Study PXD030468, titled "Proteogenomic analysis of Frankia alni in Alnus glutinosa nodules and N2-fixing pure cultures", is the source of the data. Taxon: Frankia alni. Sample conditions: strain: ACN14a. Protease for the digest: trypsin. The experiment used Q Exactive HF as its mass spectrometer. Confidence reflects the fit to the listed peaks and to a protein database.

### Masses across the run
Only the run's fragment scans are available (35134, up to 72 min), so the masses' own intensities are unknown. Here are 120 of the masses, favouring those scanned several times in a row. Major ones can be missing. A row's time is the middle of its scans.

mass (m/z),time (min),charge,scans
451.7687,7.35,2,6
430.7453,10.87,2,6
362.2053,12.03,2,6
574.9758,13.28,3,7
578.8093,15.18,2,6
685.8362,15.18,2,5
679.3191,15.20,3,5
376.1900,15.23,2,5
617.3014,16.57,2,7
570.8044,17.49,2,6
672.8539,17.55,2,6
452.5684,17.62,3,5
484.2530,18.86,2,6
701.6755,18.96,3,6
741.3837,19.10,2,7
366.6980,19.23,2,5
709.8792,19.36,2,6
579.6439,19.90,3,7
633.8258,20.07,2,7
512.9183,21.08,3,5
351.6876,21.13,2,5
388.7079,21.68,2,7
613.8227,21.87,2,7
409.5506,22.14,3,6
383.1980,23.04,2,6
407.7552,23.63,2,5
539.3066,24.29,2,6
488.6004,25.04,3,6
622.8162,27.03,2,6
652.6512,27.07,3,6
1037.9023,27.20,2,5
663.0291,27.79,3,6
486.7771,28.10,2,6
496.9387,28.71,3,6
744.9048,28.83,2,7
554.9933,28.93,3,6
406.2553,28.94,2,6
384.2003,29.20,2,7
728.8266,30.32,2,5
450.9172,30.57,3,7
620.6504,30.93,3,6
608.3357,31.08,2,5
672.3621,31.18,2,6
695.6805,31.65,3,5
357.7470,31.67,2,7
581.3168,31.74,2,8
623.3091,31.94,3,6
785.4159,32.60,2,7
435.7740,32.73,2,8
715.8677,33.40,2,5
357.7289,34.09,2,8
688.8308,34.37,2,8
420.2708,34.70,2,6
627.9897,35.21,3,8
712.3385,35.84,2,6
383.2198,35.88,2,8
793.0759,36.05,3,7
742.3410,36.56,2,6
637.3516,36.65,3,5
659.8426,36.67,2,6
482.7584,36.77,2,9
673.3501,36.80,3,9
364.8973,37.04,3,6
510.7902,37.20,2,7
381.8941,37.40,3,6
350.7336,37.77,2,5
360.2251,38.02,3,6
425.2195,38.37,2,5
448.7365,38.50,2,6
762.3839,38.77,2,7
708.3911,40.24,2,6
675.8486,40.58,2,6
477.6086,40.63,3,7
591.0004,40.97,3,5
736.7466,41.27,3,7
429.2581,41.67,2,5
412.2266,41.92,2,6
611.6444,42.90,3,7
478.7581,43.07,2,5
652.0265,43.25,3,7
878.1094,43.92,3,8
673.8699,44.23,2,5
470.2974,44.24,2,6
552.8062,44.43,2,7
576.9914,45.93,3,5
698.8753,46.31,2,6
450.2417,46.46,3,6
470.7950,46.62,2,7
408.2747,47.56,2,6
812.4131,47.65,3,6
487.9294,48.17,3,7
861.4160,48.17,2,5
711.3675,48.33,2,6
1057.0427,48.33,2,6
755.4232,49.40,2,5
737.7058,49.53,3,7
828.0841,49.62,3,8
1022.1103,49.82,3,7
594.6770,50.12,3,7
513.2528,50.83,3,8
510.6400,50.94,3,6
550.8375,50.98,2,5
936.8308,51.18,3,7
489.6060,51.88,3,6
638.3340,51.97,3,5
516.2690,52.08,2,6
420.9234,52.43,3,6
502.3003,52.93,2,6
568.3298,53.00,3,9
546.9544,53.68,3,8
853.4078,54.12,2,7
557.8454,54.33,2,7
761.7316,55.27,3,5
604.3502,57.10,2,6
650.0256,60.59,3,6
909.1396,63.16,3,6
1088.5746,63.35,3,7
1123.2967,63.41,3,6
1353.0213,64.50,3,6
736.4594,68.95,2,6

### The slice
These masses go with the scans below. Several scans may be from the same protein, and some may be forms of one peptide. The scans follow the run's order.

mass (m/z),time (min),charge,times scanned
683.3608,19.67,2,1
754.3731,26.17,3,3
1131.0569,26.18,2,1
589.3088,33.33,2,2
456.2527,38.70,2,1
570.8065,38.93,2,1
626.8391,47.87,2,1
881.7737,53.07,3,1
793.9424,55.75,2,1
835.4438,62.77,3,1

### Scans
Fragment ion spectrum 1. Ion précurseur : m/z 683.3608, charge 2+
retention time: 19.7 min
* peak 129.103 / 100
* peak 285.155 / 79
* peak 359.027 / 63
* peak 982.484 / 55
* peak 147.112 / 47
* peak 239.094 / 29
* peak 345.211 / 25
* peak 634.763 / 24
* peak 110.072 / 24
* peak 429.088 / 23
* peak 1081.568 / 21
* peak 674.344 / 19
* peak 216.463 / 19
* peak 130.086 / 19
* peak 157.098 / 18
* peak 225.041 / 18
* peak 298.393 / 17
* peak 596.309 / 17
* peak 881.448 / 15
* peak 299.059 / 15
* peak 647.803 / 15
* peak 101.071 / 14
Peptide candidates:
#1 GVQVTHDGINPTK (99%)
Interpreted peaks:
* peak 129.103 / 100 <a(2)>
* peak 285.155 / 79 <b(3)>
* peak 359.027 / 63 <unassigned>
* peak 982.484 / 55 <y(9)>
* peak 147.112 / 47 <y(1)>
* peak 239.094 / 29 <unassigned>
* peak 345.211 / 25 <y(3)>
* peak 634.763 / 24 <unassigned>
* peak 110.072 / 24 <imm(H)>
* peak 429.088 / 23 <unassigned>
* peak 1081.568 / 21 <y(10)>
* peak 674.344 / 19 <precursor-H2O++>
* peak 216.463 / 19 <unassigned>
* peak 130.086 / 19 <y(1)-NH3>
* peak 157.098 / 18 <b(2)>
* peak 225.041 / 18 <unassigned>
* peak 298.393 / 17 <unassigned>
* peak 596.309 / 17 <y(11)-H2O++>
* peak 881.448 / 15 <y(8)>
* peak 299.059 / 15 <unassigned>
* peak 647.803 / 15 <unassigned>
* peak 101.071 / 14 <imm(Q)>

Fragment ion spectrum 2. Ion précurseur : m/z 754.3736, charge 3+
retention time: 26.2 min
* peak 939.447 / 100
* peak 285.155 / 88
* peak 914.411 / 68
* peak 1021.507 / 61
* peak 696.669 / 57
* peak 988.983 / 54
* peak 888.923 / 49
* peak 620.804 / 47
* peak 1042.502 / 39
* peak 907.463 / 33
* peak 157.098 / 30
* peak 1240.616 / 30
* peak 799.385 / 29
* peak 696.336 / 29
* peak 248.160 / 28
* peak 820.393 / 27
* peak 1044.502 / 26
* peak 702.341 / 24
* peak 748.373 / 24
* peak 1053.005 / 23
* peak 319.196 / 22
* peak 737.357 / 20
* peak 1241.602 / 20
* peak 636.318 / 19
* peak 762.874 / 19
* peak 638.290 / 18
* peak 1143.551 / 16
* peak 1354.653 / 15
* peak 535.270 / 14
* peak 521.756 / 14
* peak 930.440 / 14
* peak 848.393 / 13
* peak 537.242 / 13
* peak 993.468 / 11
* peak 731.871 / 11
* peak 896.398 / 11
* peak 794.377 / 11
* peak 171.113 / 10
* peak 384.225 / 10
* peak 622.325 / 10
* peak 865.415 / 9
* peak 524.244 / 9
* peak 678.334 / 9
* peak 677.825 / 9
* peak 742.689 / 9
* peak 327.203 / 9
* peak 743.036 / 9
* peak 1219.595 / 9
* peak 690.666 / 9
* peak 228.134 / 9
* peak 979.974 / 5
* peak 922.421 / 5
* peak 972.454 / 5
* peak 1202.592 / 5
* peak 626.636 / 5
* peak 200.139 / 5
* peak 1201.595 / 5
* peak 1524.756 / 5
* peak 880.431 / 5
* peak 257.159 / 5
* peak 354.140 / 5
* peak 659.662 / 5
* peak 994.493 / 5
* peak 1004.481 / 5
Against scan 1, this peptide measures about 895.39 Da heavier. The peaks in common include that scan's b(2) and b(3). Moved by the same mass: that scan's y(1) to 1042.502 (y(9) here), y(3) to 1240.616 (y(11) here).
Peptide candidates:
#1 GVQVTHDGINPTKDYTSEATK (99%)
Interpreted peaks:
* peak 939.447 / 100 <y(17)++>
* peak 285.155 / 88 <b(3)>
* peak 914.411 / 68 <y(8)>
* peak 1021.507 / 61 <b(10)>
* peak 696.669 / 57 <unassigned>
* peak 988.983 / 54 <y(18)++>
* peak 888.923 / 49 <y(16)++>
* peak 620.804 / 47 <y(11)++>
* peak 1042.502 / 39 <y(9)>
* peak 907.463 / 33 <b(9)>
* peak 157.098 / 30 <b(2)>
* peak 1240.616 / 30 <y(11)>
* peak 799.385 / 29 <y(7)>
* peak 696.336 / 29 <unassigned>
* peak 248.160 / 28 <y(2)>
* peak 820.393 / 27 <y(15)++>
* peak 1044.502 / 26 <y(19)-NH3++>
* peak 702.341 / 24 <y(19)+++>
* peak 748.373 / 24 <precursor-H2O+++>
* peak 1053.005 / 23 <y(19)++>
* peak 319.196 / 22 <y(3)>
* peak 737.357 / 20 <b(7)>
* peak 1241.602 / 20 <unassigned>
* peak 636.318 / 19 <y(6)>
* peak 762.874 / 19 <y(14)++>
* peak 638.290 / 18 <unassigned>
* peak 1143.551 / 16 <y(10)>
* peak 1354.653 / 15 <y(12)>
* peak 535.270 / 14 <y(5)>
* peak 521.756 / 14 <y(9)++>
* peak 930.440 / 14 <y(17)-H2O++>
* peak 848.393 / 13 <unassigned>
* peak 537.242 / 13 <unassigned>
* peak 993.468 / 11 <unassigned>
* peak 731.871 / 11 <b(14)++>
* peak 896.398 / 11 <y(8)-H2O>
* peak 794.377 / 11 <b(8)>
* peak 171.113 / 10 <int(GI)>
* peak 384.225 / 10 <b(4)>
* peak 622.325 / 10 <b(6)>
* peak 865.415 / 9 <unassigned>
* peak 524.244 / 9 <unassigned>
* peak 678.334 / 9 <unassigned>
* peak 677.825 / 9 <y(12)++>
* peak 742.689 / 9 <unassigned>
* peak 327.203 / 9 <int(VQV)>
* peak 743.036 / 9 <unassigned>
* peak 1219.595 / 9 <b(12)>
* peak 690.666 / 9 <unassigned>
* peak 228.134 / 9 <int(VQ)>
* peak 979.974 / 5 <y(18)-H2O++>
* peak 922.421 / 5 <unassigned>
* peak 972.454 / 5 <unassigned>
* peak 1202.592 / 5 <b(12)-NH3>
* peak 626.636 / 5 <unassigned>
* peak 200.139 / 5 <int(VQ-CO)>
* peak 1201.595 / 5 <b(12)-H2O>
* peak 1524.756 / 5 <y(14)>
* peak 880.431 / 5 <unassigned>
* peak 257.159 / 5 <a(3)>
* peak 354.140 / 5 <int(THD)>
* peak 659.662 / 5 <unassigned>
* peak 994.493 / 5 <unassigned>
* peak 1004.481 / 5 <b(10)-NH3>

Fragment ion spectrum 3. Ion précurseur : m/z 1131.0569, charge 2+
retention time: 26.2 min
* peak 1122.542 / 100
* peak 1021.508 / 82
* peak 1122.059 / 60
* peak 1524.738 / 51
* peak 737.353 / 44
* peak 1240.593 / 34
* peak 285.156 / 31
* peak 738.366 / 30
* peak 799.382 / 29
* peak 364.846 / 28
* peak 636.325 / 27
Same neutral mass as scan 2, in a different charge state and at about the same time. Shared peaks include that scan's b(3), b(7), b(10), y(6), y(7), y(11) and y(14).
Peptide candidates:
#1 GVQVTHDGINPTKDYTSEATK (90%)
Interpreted peaks:
* peak 1122.542 / 100 <precursor-NH3++>
* peak 1021.508 / 82 <b(10)>
* peak 1122.059 / 60 <precursor-H2O++>
* peak 1524.738 / 51 <y(14)>
* peak 737.353 / 44 <b(7)>
* peak 1240.593 / 34 <y(11)>
* peak 285.156 / 31 <b(3)>
* peak 738.366 / 30 <unassigned>
* peak 799.382 / 29 <y(7)>
* peak 364.846 / 28 <unassigned>
* peak 636.325 / 27 <y(6)>

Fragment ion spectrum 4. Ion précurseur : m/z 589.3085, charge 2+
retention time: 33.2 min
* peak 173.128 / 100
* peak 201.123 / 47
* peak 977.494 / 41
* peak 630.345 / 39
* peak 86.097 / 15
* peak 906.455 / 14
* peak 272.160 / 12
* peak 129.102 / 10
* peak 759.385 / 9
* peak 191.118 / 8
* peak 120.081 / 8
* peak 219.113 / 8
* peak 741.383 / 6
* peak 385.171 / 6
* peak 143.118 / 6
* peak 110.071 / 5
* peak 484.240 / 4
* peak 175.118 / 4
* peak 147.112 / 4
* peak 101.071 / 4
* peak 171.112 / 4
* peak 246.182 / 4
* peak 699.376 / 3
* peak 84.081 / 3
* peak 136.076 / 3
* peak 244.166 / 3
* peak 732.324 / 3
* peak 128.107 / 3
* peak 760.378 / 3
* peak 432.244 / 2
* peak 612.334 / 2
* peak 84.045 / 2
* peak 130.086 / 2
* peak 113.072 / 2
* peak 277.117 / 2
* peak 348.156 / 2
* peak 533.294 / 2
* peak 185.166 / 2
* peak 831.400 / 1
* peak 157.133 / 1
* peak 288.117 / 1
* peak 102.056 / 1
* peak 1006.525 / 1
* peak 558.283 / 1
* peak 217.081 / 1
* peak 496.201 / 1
Peptide candidates:
#1 TVAFEPTGEVK (99%)
Interpreted peaks:
* peak 173.128 / 100 <a(2)>
* peak 201.123 / 47 <b(2)>
* peak 977.494 / 41 <y(9)>
* peak 630.345 / 39 <y(6)>
* peak 86.097 / 15 <unassigned>
* peak 906.455 / 14 <y(8)>
* peak 272.160 / 12 <b(3)>
* peak 129.102 / 10 <y(1)-H2O>
* peak 759.385 / 9 <y(7)>
* peak 191.118 / 8 <int(AF-CO)>
* peak 120.081 / 8 <imm(F)>
* peak 219.113 / 8 <int(AF)>
* peak 741.383 / 6 <y(7)-H2O>
* peak 385.171 / 6 <int(EPTG)>
* peak 143.118 / 6 <int(VA-CO)>
* peak 110.071 / 5 <unassigned>
* peak 484.240 / 4 <int(PTGEV)>
* peak 175.118 / 4 <unassigned>
* peak 147.112 / 4 <y(1)>
* peak 101.071 / 4 <unassigned>
* peak 171.112 / 4 <int(VA)>
* peak 246.182 / 4 <y(2)>
* peak 699.376 / 3 <unassigned>
* peak 84.081 / 3 <imm(K-NH3)>
* peak 136.076 / 3 <unassigned>
* peak 244.166 / 3 <a(3)>
* peak 732.324 / 3 <unassigned>
* peak 128.107 / 3 <unassigned>
* peak 760.378 / 3 <unassigned>
* peak 432.244 / 2 <y(4)>
* peak 612.334 / 2 <y(6)-H2O>
* peak 84.045 / 2 <imm(E-H2O)>
* peak 130.086 / 2 <y(1)-NH3>
* peak 113.072 / 2 <unassigned>
* peak 277.117 / 2 <int(FE)>
* peak 348.156 / 2 <int(AFE)>
* peak 533.294 / 2 <y(5)>
* peak 185.166 / 2 <unassigned>
* peak 831.400 / 1 <unassigned>
* peak 157.133 / 1 <unassigned>
* peak 288.117 / 1 <int(TGE)>
* peak 102.056 / 1 <imm(E)>
* peak 1006.525 / 1 <unassigned>
* peak 558.283 / 1 <unassigned>
* peak 217.081 / 1 <unassigned>
* peak 496.201 / 1 <unassigned>

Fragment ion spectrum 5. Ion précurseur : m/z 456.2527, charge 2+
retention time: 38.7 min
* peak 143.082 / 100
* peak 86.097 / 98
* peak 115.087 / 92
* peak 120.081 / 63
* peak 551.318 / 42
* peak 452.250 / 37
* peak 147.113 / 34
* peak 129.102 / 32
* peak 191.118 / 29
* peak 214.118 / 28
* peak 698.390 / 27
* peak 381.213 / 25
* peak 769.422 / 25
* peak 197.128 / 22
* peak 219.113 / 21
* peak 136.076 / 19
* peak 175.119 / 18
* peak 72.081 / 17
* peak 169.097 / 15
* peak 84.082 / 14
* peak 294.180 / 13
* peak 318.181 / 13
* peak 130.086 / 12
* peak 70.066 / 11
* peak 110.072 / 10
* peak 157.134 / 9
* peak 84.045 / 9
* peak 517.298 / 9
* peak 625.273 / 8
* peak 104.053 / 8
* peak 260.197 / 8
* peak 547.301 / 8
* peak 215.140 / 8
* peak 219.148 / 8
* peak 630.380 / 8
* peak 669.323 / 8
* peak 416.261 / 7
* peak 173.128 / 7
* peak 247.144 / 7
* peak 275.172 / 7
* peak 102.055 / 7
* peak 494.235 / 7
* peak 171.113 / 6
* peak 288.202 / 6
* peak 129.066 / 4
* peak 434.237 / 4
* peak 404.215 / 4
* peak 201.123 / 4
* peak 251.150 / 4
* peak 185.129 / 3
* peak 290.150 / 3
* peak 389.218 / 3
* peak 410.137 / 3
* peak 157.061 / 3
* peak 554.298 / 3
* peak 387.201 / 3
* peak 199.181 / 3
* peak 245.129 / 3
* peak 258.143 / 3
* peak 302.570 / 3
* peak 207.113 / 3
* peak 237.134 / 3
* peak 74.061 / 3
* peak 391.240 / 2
Peptide candidates:
#1 AAAFVASFK (99%)
Interpreted peaks:
* peak 143.082 / 100 <b(2)>
* peak 86.097 / 98 <unassigned>
* peak 115.087 / 92 <a(2)>
* peak 120.081 / 63 <imm(F)>
* peak 551.318 / 42 <y(5)>
* peak 452.250 / 37 <y(4)>
* peak 147.113 / 34 <y(1)>
* peak 129.102 / 32 <y(1)-H2O>
* peak 191.118 / 29 <int(AF-CO)>
* peak 214.118 / 28 <b(3)>
* peak 698.390 / 27 <y(6)>
* peak 381.213 / 25 <y(3)>
* peak 769.422 / 25 <y(7)>
* peak 197.128 / 22 <unassigned>
* peak 219.113 / 21 <int(AF)>
* peak 136.076 / 19 <unassigned>
* peak 175.119 / 18 <unassigned>
* peak 72.081 / 17 <imm(V)>
* peak 169.097 / 15 <unassigned>
* peak 84.082 / 14 <imm(K-NH3)>
* peak 294.180 / 13 <y(2)>
* peak 318.181 / 13 <int(AFV)>
* peak 130.086 / 12 <y(1)-NH3>
* peak 70.066 / 11 <unassigned>
* peak 110.072 / 10 <unassigned>
* peak 157.134 / 9 <unassigned>
* peak 84.045 / 9 <unassigned>
* peak 517.298 / 9 <unassigned>
* peak 625.273 / 8 <unassigned>
* peak 104.053 / 8 <unassigned>
* peak 260.197 / 8 <unassigned>
* peak 547.301 / 8 <unassigned>
* peak 215.140 / 8 <unassigned>
* peak 219.148 / 8 <int(FV-CO)>
* peak 630.380 / 8 <unassigned>
* peak 669.323 / 8 <unassigned>
* peak 416.261 / 7 <unassigned>
* peak 173.128 / 7 <unassigned>
* peak 247.144 / 7 <int(FV)>
* peak 275.172 / 7 <unassigned>
* peak 102.055 / 7 <unassigned>
* peak 494.235 / 7 <unassigned>
* peak 171.113 / 6 <int(VA)>
* peak 288.202 / 6 <unassigned>
* peak 129.066 / 4 <unassigned>
* peak 434.237 / 4 <y(4)-H2O>
* peak 404.215 / 4 <unassigned>
* peak 201.123 / 4 <unassigned>
* peak 251.150 / 4 <unassigned>
* peak 185.129 / 3 <unassigned>
* peak 290.150 / 3 <int(AAF)>
* peak 389.218 / 3 <int(AAFV)>
* peak 410.137 / 3 <unassigned>
* peak 157.061 / 3 <unassigned>
* peak 554.298 / 3 <unassigned>
* peak 387.201 / 3 <unassigned>
* peak 199.181 / 3 <unassigned>
* peak 245.129 / 3 <unassigned>
* peak 258.143 / 3 <int(VAS)>
* peak 302.570 / 3 <unassigned>
* peak 207.113 / 3 <unassigned>
* peak 237.134 / 3 <unassigned>
* peak 74.061 / 3 <unassigned>
* peak 391.240 / 2 <unassigned>

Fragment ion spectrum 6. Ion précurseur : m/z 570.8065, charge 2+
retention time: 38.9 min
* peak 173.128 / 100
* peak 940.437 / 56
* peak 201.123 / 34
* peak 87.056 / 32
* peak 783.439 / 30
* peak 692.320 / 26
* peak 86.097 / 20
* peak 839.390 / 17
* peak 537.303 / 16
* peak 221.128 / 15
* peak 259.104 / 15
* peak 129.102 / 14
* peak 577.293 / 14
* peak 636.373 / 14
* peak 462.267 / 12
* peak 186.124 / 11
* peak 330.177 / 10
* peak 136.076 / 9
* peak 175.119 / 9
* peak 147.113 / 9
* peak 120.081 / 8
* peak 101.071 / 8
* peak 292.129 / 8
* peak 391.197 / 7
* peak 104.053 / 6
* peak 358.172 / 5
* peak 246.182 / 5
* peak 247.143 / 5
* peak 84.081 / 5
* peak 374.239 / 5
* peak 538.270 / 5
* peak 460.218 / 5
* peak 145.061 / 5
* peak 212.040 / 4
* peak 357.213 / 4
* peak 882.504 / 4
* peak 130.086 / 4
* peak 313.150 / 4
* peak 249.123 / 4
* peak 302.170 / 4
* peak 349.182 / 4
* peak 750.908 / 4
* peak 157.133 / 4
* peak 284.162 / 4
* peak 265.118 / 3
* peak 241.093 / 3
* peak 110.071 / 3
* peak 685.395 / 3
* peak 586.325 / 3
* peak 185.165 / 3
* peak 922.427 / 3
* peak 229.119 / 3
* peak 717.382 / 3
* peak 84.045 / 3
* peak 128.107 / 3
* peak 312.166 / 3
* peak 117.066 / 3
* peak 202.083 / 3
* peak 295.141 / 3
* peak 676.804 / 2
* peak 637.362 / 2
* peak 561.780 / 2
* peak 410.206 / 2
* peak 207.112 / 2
Peptide candidates:
#1 GSNVFVYQVK (99%)
Interpreted peaks:
* peak 173.128 / 100 <unassigned>
* peak 940.437 / 56 <unassigned>
* peak 201.123 / 34 <unassigned>
* peak 87.056 / 32 <imm(N)>
* peak 783.439 / 30 <y(6)>
* peak 692.320 / 26 <unassigned>
* peak 86.097 / 20 <unassigned>
* peak 839.390 / 17 <unassigned>
* peak 537.303 / 16 <y(4)>
* peak 221.128 / 15 <unassigned>
* peak 259.104 / 15 <b(3)>
* peak 129.102 / 14 <y(1)-H2O>
* peak 577.293 / 14 <unassigned>
* peak 636.373 / 14 <y(5)>
* peak 462.267 / 12 <unassigned>
* peak 186.124 / 11 <unassigned>
* peak 330.177 / 10 <a(4)>
* peak 136.076 / 9 <imm(Y)>
* peak 175.119 / 9 <unassigned>
* peak 147.113 / 9 <y(1)>
* peak 120.081 / 8 <imm(F)>
* peak 101.071 / 8 <imm(Q)>
* peak 292.129 / 8 <unassigned>
* peak 391.197 / 7 <int(VYQ)>
* peak 104.053 / 6 <unassigned>
* peak 358.172 / 5 <b(4)>
* peak 246.182 / 5 <y(2)>
* peak 247.143 / 5 <unassigned>
* peak 84.081 / 5 <imm(K-NH3)>
* peak 374.239 / 5 <y(3)>
* peak 538.270 / 5 <int(FVYQ)>
* peak 460.218 / 5 <unassigned>
* peak 145.061 / 5 <b(2)>
* peak 212.040 / 4 <unassigned>
* peak 357.213 / 4 <y(3)-NH3>
* peak 882.504 / 4 <y(7)>
* peak 130.086 / 4 <y(1)-NH3>
* peak 313.150 / 4 <unassigned>
* peak 249.123 / 4 <unassigned>
* peak 302.170 / 4 <unassigned>
* peak 349.182 / 4 <unassigned>
* peak 750.908 / 4 <unassigned>
* peak 157.133 / 4 <unassigned>
* peak 284.162 / 4 <unassigned>
* peak 265.118 / 3 <unassigned>
* peak 241.093 / 3 <b(3)-H2O>
* peak 110.071 / 3 <unassigned>
* peak 685.395 / 3 <unassigned>
* peak 586.325 / 3 <unassigned>
* peak 185.165 / 3 <unassigned>
* peak 922.427 / 3 <unassigned>
* peak 229.119 / 3 <unassigned>
* peak 717.382 / 3 <unassigned>
* peak 84.045 / 3 <imm(Q-NH3)>
* peak 128.107 / 3 <unassigned>
* peak 312.166 / 3 <unassigned>
* peak 117.066 / 3 <a(2)>
* peak 202.083 / 3 <unassigned>
* peak 295.141 / 3 <unassigned>
* peak 676.804 / 2 <unassigned>
* peak 637.362 / 2 <unassigned>
* peak 561.780 / 2 <unassigned>
* peak 410.206 / 2 <int(FVY)>
* peak 207.112 / 2 <unassigned>

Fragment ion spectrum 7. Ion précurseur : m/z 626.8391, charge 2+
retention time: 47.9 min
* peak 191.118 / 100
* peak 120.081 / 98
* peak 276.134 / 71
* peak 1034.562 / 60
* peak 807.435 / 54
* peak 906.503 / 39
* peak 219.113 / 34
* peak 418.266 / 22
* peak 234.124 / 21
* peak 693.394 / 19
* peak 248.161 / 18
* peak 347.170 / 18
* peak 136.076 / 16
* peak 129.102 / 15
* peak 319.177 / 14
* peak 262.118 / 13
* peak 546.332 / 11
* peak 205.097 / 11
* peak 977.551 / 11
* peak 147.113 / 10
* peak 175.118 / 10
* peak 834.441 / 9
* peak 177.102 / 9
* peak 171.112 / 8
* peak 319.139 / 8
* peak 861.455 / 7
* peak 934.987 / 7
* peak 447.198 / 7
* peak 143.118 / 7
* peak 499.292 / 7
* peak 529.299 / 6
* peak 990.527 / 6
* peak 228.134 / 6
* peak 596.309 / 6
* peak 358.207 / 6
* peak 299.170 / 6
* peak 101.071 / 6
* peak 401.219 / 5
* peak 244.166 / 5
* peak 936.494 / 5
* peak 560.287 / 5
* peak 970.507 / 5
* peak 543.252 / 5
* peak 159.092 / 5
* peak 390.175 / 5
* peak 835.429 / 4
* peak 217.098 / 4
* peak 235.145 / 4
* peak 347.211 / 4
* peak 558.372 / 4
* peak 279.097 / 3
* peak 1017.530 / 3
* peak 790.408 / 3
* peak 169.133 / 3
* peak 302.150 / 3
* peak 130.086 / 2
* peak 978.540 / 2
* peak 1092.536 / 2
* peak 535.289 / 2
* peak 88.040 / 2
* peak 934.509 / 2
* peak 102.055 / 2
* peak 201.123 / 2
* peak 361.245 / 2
Peptide candidates:
#1 AFGAVNFQGITK (99%)
Interpreted peaks:
* peak 191.118 / 100 <a(2)>
* peak 120.081 / 98 <imm(F)>
* peak 276.134 / 71 <b(3)>
* peak 1034.562 / 60 <y(10)>
* peak 807.435 / 54 <y(7)>
* peak 906.503 / 39 <y(8)>
* peak 219.113 / 34 <b(2)>
* peak 418.266 / 22 <y(4)>
* peak 234.124 / 21 <int(NF-CO)>
* peak 693.394 / 19 <y(6)>
* peak 248.161 / 18 <y(2)>
* peak 347.170 / 18 <b(4)>
* peak 136.076 / 16 <unassigned>
* peak 129.102 / 15 <y(1)-H2O>
* peak 319.177 / 14 <a(4)>
* peak 262.118 / 13 <int(NF)>
* peak 546.332 / 11 <unassigned>
* peak 205.097 / 11 <int(FG)>
* peak 977.551 / 11 <unassigned>
* peak 147.113 / 10 <y(1)>
* peak 175.118 / 10 <unassigned>
* peak 834.441 / 9 <unassigned>
* peak 177.102 / 9 <int(FG-CO)>
* peak 171.112 / 8 <int(AV)>
* peak 319.139 / 8 <unassigned>
* peak 861.455 / 7 <unassigned>
* peak 934.987 / 7 <unassigned>
* peak 447.198 / 7 <int(NFQG)>
* peak 143.118 / 7 <int(AV-CO)>
* peak 499.292 / 7 <unassigned>
* peak 529.299 / 6 <y(5)-NH3>
* peak 990.527 / 6 <unassigned>
* peak 228.134 / 6 <int(GAV)>
* peak 596.309 / 6 <unassigned>
* peak 358.207 / 6 <unassigned>
* peak 299.170 / 6 <int(QGI)>
* peak 101.071 / 6 <imm(Q)>
* peak 401.219 / 5 <unassigned>
* peak 244.166 / 5 <unassigned>
* peak 936.494 / 5 <unassigned>
* peak 560.287 / 5 <b(6)>
* peak 970.507 / 5 <unassigned>
* peak 543.252 / 5 <b(6)-NH3>
* peak 159.092 / 5 <unassigned>
* peak 390.175 / 5 <int(NFQ)>
* peak 835.429 / 4 <unassigned>
* peak 217.098 / 4 <unassigned>
* peak 235.145 / 4 <unassigned>
* peak 347.211 / 4 <unassigned>
* peak 558.372 / 4 <unassigned>
* peak 279.097 / 3 <unassigned>
* peak 1017.530 / 3 <y(10)-NH3>
* peak 790.408 / 3 <y(7)-NH3>
* peak 169.133 / 3 <unassigned>
* peak 302.150 / 3 <unassigned>
* peak 130.086 / 2 <y(1)-NH3>
* peak 978.540 / 2 <unassigned>
* peak 1092.536 / 2 <unassigned>
* peak 535.289 / 2 <unassigned>
* peak 88.040 / 2 <unassigned>
* peak 934.509 / 2 <unassigned>
* peak 102.055 / 2 <unassigned>
* peak 201.123 / 2 <unassigned>
* peak 361.245 / 2 <y(3)>

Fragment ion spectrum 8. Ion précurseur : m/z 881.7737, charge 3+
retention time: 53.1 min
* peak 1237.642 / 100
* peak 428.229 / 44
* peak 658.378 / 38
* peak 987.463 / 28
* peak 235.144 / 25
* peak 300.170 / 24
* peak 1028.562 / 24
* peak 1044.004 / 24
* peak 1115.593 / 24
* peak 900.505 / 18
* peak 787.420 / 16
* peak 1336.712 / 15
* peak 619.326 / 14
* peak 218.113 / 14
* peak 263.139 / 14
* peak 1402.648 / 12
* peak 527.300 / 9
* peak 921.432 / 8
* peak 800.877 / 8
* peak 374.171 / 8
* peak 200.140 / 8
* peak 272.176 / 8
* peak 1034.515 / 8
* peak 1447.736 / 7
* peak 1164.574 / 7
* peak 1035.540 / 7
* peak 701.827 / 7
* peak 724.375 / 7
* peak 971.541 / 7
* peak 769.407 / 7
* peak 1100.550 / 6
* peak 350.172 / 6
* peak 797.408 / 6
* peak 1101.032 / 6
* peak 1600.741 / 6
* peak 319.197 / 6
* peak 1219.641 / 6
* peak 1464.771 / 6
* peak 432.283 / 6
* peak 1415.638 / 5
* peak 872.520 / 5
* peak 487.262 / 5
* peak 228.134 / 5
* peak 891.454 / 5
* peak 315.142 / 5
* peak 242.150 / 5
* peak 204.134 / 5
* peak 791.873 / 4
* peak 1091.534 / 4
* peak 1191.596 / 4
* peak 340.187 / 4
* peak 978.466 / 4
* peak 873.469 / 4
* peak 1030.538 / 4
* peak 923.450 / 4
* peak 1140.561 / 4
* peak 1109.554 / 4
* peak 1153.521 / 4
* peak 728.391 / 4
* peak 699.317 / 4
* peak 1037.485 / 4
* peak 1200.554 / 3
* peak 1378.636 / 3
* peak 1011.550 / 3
Peptide candidates:
#1 VYSLDDKSEYGTGLSGALEPELTAK (99%)
Interpreted peaks:
* peak 1237.642 / 100 <unassigned>
* peak 428.229 / 44 <unassigned>
* peak 658.378 / 38 <y(6)>
* peak 987.463 / 28 <unassigned>
* peak 235.144 / 25 <a(2)>
* peak 300.170 / 24 <unassigned>
* peak 1028.562 / 24 <y(10)>
* peak 1044.004 / 24 <unassigned>
* peak 1115.593 / 24 <y(11)>
* peak 900.505 / 18 <y(8)>
* peak 787.420 / 16 <y(7)>
* peak 1336.712 / 15 <unassigned>
* peak 619.326 / 14 <unassigned>
* peak 218.113 / 14 <unassigned>
* peak 263.139 / 14 <b(2)>
* peak 1402.648 / 12 <unassigned>
* peak 527.300 / 9 <unassigned>
* peak 921.432 / 8 <unassigned>
* peak 800.877 / 8 <unassigned>
* peak 374.171 / 8 <unassigned>
* peak 200.140 / 8 <y(2)-H2O>
* peak 272.176 / 8 <unassigned>
* peak 1034.515 / 8 <unassigned>
* peak 1447.736 / 7 <unassigned>
* peak 1164.574 / 7 <unassigned>
* peak 1035.540 / 7 <unassigned>
* peak 701.827 / 7 <unassigned>
* peak 724.375 / 7 <unassigned>
* peak 971.541 / 7 <y(9)>
* peak 769.407 / 7 <y(7)-H2O>
* peak 1100.550 / 6 <unassigned>
* peak 350.172 / 6 <b(3)>
* peak 797.408 / 6 <unassigned>
* peak 1101.032 / 6 <unassigned>
* peak 1600.741 / 6 <unassigned>
* peak 319.197 / 6 <y(3)>
* peak 1219.641 / 6 <unassigned>
* peak 1464.771 / 6 <unassigned>
* peak 432.283 / 6 <y(4)>
* peak 1415.638 / 5 <b(13)>
* peak 872.520 / 5 <unassigned>
* peak 487.262 / 5 <unassigned>
* peak 228.134 / 5 <unassigned>
* peak 891.454 / 5 <unassigned>
* peak 315.142 / 5 <unassigned>
* peak 242.150 / 5 <int(GAL)>
* peak 204.134 / 5 <unassigned>
* peak 791.873 / 4 <unassigned>
* peak 1091.534 / 4 <unassigned>
* peak 1191.596 / 4 <unassigned>
* peak 340.187 / 4 <int(LEP)>
* peak 978.466 / 4 <unassigned>
* peak 873.469 / 4 <unassigned>
* peak 1030.538 / 4 <unassigned>
* peak 923.450 / 4 <unassigned>
* peak 1140.561 / 4 <unassigned>
* peak 1109.554 / 4 <unassigned>
* peak 1153.521 / 4 <unassigned>
* peak 728.391 / 4 <unassigned>
* peak 699.317 / 4 <b(13)-H2O++>
* peak 1037.485 / 4 <b(9)>
* peak 1200.554 / 3 <b(10)>
* peak 1378.636 / 3 <unassigned>
* peak 1011.550 / 3 <y(10)-NH3>

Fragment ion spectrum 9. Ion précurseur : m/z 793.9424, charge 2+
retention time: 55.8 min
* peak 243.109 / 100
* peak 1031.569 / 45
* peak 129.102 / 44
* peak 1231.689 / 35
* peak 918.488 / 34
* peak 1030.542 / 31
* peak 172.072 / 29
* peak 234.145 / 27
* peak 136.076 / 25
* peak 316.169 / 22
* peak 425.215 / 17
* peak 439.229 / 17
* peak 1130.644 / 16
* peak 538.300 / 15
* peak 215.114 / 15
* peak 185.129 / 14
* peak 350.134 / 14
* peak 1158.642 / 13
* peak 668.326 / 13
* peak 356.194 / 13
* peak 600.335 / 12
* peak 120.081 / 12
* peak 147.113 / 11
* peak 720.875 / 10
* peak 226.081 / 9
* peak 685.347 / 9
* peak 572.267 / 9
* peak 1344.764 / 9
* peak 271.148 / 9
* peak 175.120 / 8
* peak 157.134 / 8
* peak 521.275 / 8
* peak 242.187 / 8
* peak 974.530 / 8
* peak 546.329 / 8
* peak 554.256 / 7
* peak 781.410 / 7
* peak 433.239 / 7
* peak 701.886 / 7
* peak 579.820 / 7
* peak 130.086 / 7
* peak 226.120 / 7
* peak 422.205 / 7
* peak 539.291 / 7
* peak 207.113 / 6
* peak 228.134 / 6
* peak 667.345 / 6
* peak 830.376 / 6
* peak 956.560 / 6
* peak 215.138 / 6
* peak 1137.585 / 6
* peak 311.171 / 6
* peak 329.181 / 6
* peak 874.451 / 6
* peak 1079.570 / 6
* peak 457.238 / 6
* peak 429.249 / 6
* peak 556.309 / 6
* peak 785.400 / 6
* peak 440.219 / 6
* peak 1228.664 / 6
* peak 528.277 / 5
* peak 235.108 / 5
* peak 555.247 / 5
Peptide candidates:
#1 NGAITVLGNTADLIKS (90%)
Interpreted peaks:
* peak 243.109 / 100 <b(3)>
* peak 1031.569 / 45 <y(10)>
* peak 129.102 / 44 <unassigned>
* peak 1231.689 / 35 <y(12)>
* peak 918.488 / 34 <y(9)>
* peak 1030.542 / 31 <unassigned>
* peak 172.072 / 29 <b(2)>
* peak 234.145 / 27 <y(2)>
* peak 136.076 / 25 <unassigned>
* peak 316.169 / 22 <unassigned>
* peak 425.215 / 17 <unassigned>
* peak 439.229 / 17 <b(5)-H2O>
* peak 1130.644 / 16 <y(11)>
* peak 538.300 / 15 <b(6)-H2O>
* peak 215.114 / 15 <a(3)>
* peak 185.129 / 14 <int(AI)>
* peak 350.134 / 14 <unassigned>
* peak 1158.642 / 13 <unassigned>
* peak 668.326 / 13 <unassigned>
* peak 356.194 / 13 <b(4)>
* peak 600.335 / 12 <unassigned>
* peak 120.081 / 12 <unassigned>
* peak 147.113 / 11 <unassigned>
* peak 720.875 / 10 <unassigned>
* peak 226.081 / 9 <b(3)-NH3>
* peak 685.347 / 9 <unassigned>
* peak 572.267 / 9 <unassigned>
* peak 1344.764 / 9 <y(13)>
* peak 271.148 / 9 <unassigned>
* peak 175.120 / 8 <unassigned>
* peak 157.134 / 8 <int(AI-CO)>
* peak 521.275 / 8 <unassigned>
* peak 242.187 / 8 <int(IK)>
* peak 974.530 / 8 <unassigned>
* peak 546.329 / 8 <unassigned>
* peak 554.256 / 7 <unassigned>
* peak 781.410 / 7 <unassigned>
* peak 433.239 / 7 <unassigned>
* peak 701.886 / 7 <unassigned>
* peak 579.820 / 7 <unassigned>
* peak 130.086 / 7 <unassigned>
* peak 226.120 / 7 <unassigned>
* peak 422.205 / 7 <unassigned>
* peak 539.291 / 7 <unassigned>
* peak 207.113 / 6 <unassigned>
* peak 228.134 / 6 <unassigned>
* peak 667.345 / 6 <unassigned>
* peak 830.376 / 6 <unassigned>
* peak 956.560 / 6 <unassigned>
* peak 215.138 / 6 <int(IT)>
* peak 1137.585 / 6 <unassigned>
* peak 311.171 / 6 <unassigned>
* peak 329.181 / 6 <unassigned>
* peak 874.451 / 6 <unassigned>
* peak 1079.570 / 6 <unassigned>
* peak 457.238 / 6 <b(5)>
* peak 429.249 / 6 <a(5)>
* peak 556.309 / 6 <b(6)>
* peak 785.400 / 6 <unassigned>
* peak 440.219 / 6 <b(5)-NH3>
* peak 1228.664 / 6 <unassigned>
* peak 528.277 / 5 <unassigned>
* peak 235.108 / 5 <unassigned>
* peak 555.247 / 5 <unassigned>

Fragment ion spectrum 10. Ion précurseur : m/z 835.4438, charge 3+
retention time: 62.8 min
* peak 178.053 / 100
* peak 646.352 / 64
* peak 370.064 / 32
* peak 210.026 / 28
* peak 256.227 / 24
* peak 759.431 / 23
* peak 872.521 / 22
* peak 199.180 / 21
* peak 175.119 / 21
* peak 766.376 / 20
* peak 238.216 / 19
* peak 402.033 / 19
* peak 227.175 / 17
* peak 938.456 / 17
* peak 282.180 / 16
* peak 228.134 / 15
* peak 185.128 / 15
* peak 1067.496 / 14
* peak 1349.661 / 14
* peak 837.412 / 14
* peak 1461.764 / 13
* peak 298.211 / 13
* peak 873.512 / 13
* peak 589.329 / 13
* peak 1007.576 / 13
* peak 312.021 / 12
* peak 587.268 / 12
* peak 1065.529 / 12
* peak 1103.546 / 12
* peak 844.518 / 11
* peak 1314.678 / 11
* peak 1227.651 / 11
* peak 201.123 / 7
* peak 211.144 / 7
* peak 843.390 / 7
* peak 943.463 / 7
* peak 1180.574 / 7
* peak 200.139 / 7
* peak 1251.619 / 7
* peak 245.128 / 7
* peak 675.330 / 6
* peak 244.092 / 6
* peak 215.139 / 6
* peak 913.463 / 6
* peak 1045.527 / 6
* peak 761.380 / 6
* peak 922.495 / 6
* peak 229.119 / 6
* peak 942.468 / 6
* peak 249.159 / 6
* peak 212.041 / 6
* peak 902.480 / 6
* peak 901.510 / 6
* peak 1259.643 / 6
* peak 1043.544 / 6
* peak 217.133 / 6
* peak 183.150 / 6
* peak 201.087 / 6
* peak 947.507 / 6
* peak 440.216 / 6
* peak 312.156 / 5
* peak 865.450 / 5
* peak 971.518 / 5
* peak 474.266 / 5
Peptide candidates:
#1 IIAAAPDVLYYSGYYAELALLSK (75%)
Interpreted peaks:
* peak 178.053 / 100 <unassigned>
* peak 646.352 / 64 <unassigned>
* peak 370.064 / 32 <unassigned>
* peak 210.026 / 28 <unassigned>
* peak 256.227 / 24 <unassigned>
* peak 759.431 / 23 <unassigned>
* peak 872.521 / 22 <unassigned>
* peak 199.180 / 21 <a(2)>
* peak 175.119 / 21 <unassigned>
* peak 766.376 / 20 <unassigned>
* peak 238.216 / 19 <unassigned>
* peak 402.033 / 19 <unassigned>
* peak 227.175 / 17 <b(2)>
* peak 938.456 / 17 <unassigned>
* peak 282.180 / 16 <unassigned>
* peak 228.134 / 15 <unassigned>
* peak 185.128 / 15 <unassigned>
* peak 1067.496 / 14 <unassigned>
* peak 1349.661 / 14 <unassigned>
* peak 837.412 / 14 <unassigned>
* peak 1461.764 / 13 <unassigned>
* peak 298.211 / 13 <b(3)>
* peak 873.512 / 13 <unassigned>
* peak 589.329 / 13 <unassigned>
* peak 1007.576 / 13 <y(9)>
* peak 312.021 / 12 <unassigned>
* peak 587.268 / 12 <unassigned>
* peak 1065.529 / 12 <unassigned>
* peak 1103.546 / 12 <unassigned>
* peak 844.518 / 11 <y(8)>
* peak 1314.678 / 11 <y(12)>
* peak 1227.651 / 11 <y(11)>
* peak 201.123 / 7 <unassigned>
* peak 211.144 / 7 <unassigned>
* peak 843.390 / 7 <unassigned>
* peak 943.463 / 7 <unassigned>
* peak 1180.574 / 7 <unassigned>
* peak 200.139 / 7 <unassigned>
* peak 1251.619 / 7 <unassigned>
* peak 245.128 / 7 <unassigned>
* peak 675.330 / 6 <unassigned>
* peak 244.092 / 6 <unassigned>
* peak 215.139 / 6 <unassigned>
* peak 913.463 / 6 <unassigned>
* peak 1045.527 / 6 <unassigned>
* peak 761.380 / 6 <unassigned>
* peak 922.495 / 6 <unassigned>
* peak 229.119 / 6 <unassigned>
* peak 942.468 / 6 <unassigned>
* peak 249.159 / 6 <unassigned>
* peak 212.041 / 6 <unassigned>
* peak 902.480 / 6 <unassigned>
* peak 901.510 / 6 <unassigned>
* peak 1259.643 / 6 <b(12)-H2O>
* peak 1043.544 / 6 <unassigned>
* peak 217.133 / 6 <unassigned>
* peak 183.150 / 6 <unassigned>
* peak 201.087 / 6 <unassigned>
* peak 947.507 / 6 <unassigned>
* peak 440.216 / 6 <unassigned>
* peak 312.156 / 5 <unassigned>
* peak 865.450 / 5 <unassigned>
* peak 971.518 / 5 <unassigned>
* peak 474.266 / 5 <unassigned>

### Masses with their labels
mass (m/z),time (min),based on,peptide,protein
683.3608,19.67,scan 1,GVQVTHDGINPTK,Branched-chain amino acid ABC transporter (Q0RSR2)
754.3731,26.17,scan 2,GVQVTHDGINPTKDYTSEATK,Branched-chain amino acid ABC transporter (Q0RSR2)
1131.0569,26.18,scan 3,GVQVTHDGINPTKDYTSEATK,Branched-chain amino acid ABC transporter (Q0RSR2)
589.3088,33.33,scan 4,TVAFEPTGEVK,Branched-chain amino acid ABC transporter (Q0RSR2)
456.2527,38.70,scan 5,AAAFVASFK,Branched-chain amino acid ABC transporter (Q0RSR2)
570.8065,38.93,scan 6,GSNVFVYQVK,Branched-chain amino acid ABC transporter (Q0RSR2)
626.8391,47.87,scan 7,AFGAVNFQGITK,Branched-chain amino acid ABC transporter (Q0RSR2)
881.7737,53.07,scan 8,VYSLDDKSEYGTGLSGALEPELTAK,Branched-chain amino acid ABC transporter (Q0RSR2)
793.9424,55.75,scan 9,NGAITVLGNTADLIKS,Branched-chain amino acid ABC transporter (Q0RSR2)
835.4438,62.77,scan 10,IIAAAPDVLYYSGYYAELALLSK (uncertain),"Branched-chain amino acid ABC transporter (Q0RSR2), if the peptide is right"

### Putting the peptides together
- Scans 1, 2, 3, 4, 5, 6, 7, 8 and 9: 8 peptides of Branched-chain amino acid ABC transporter (FRAAL0725, Q0RSR2). These scans cover residues 160-205, 277-285 and 326-374 of its 374 residues. Scan 10 may belong here too.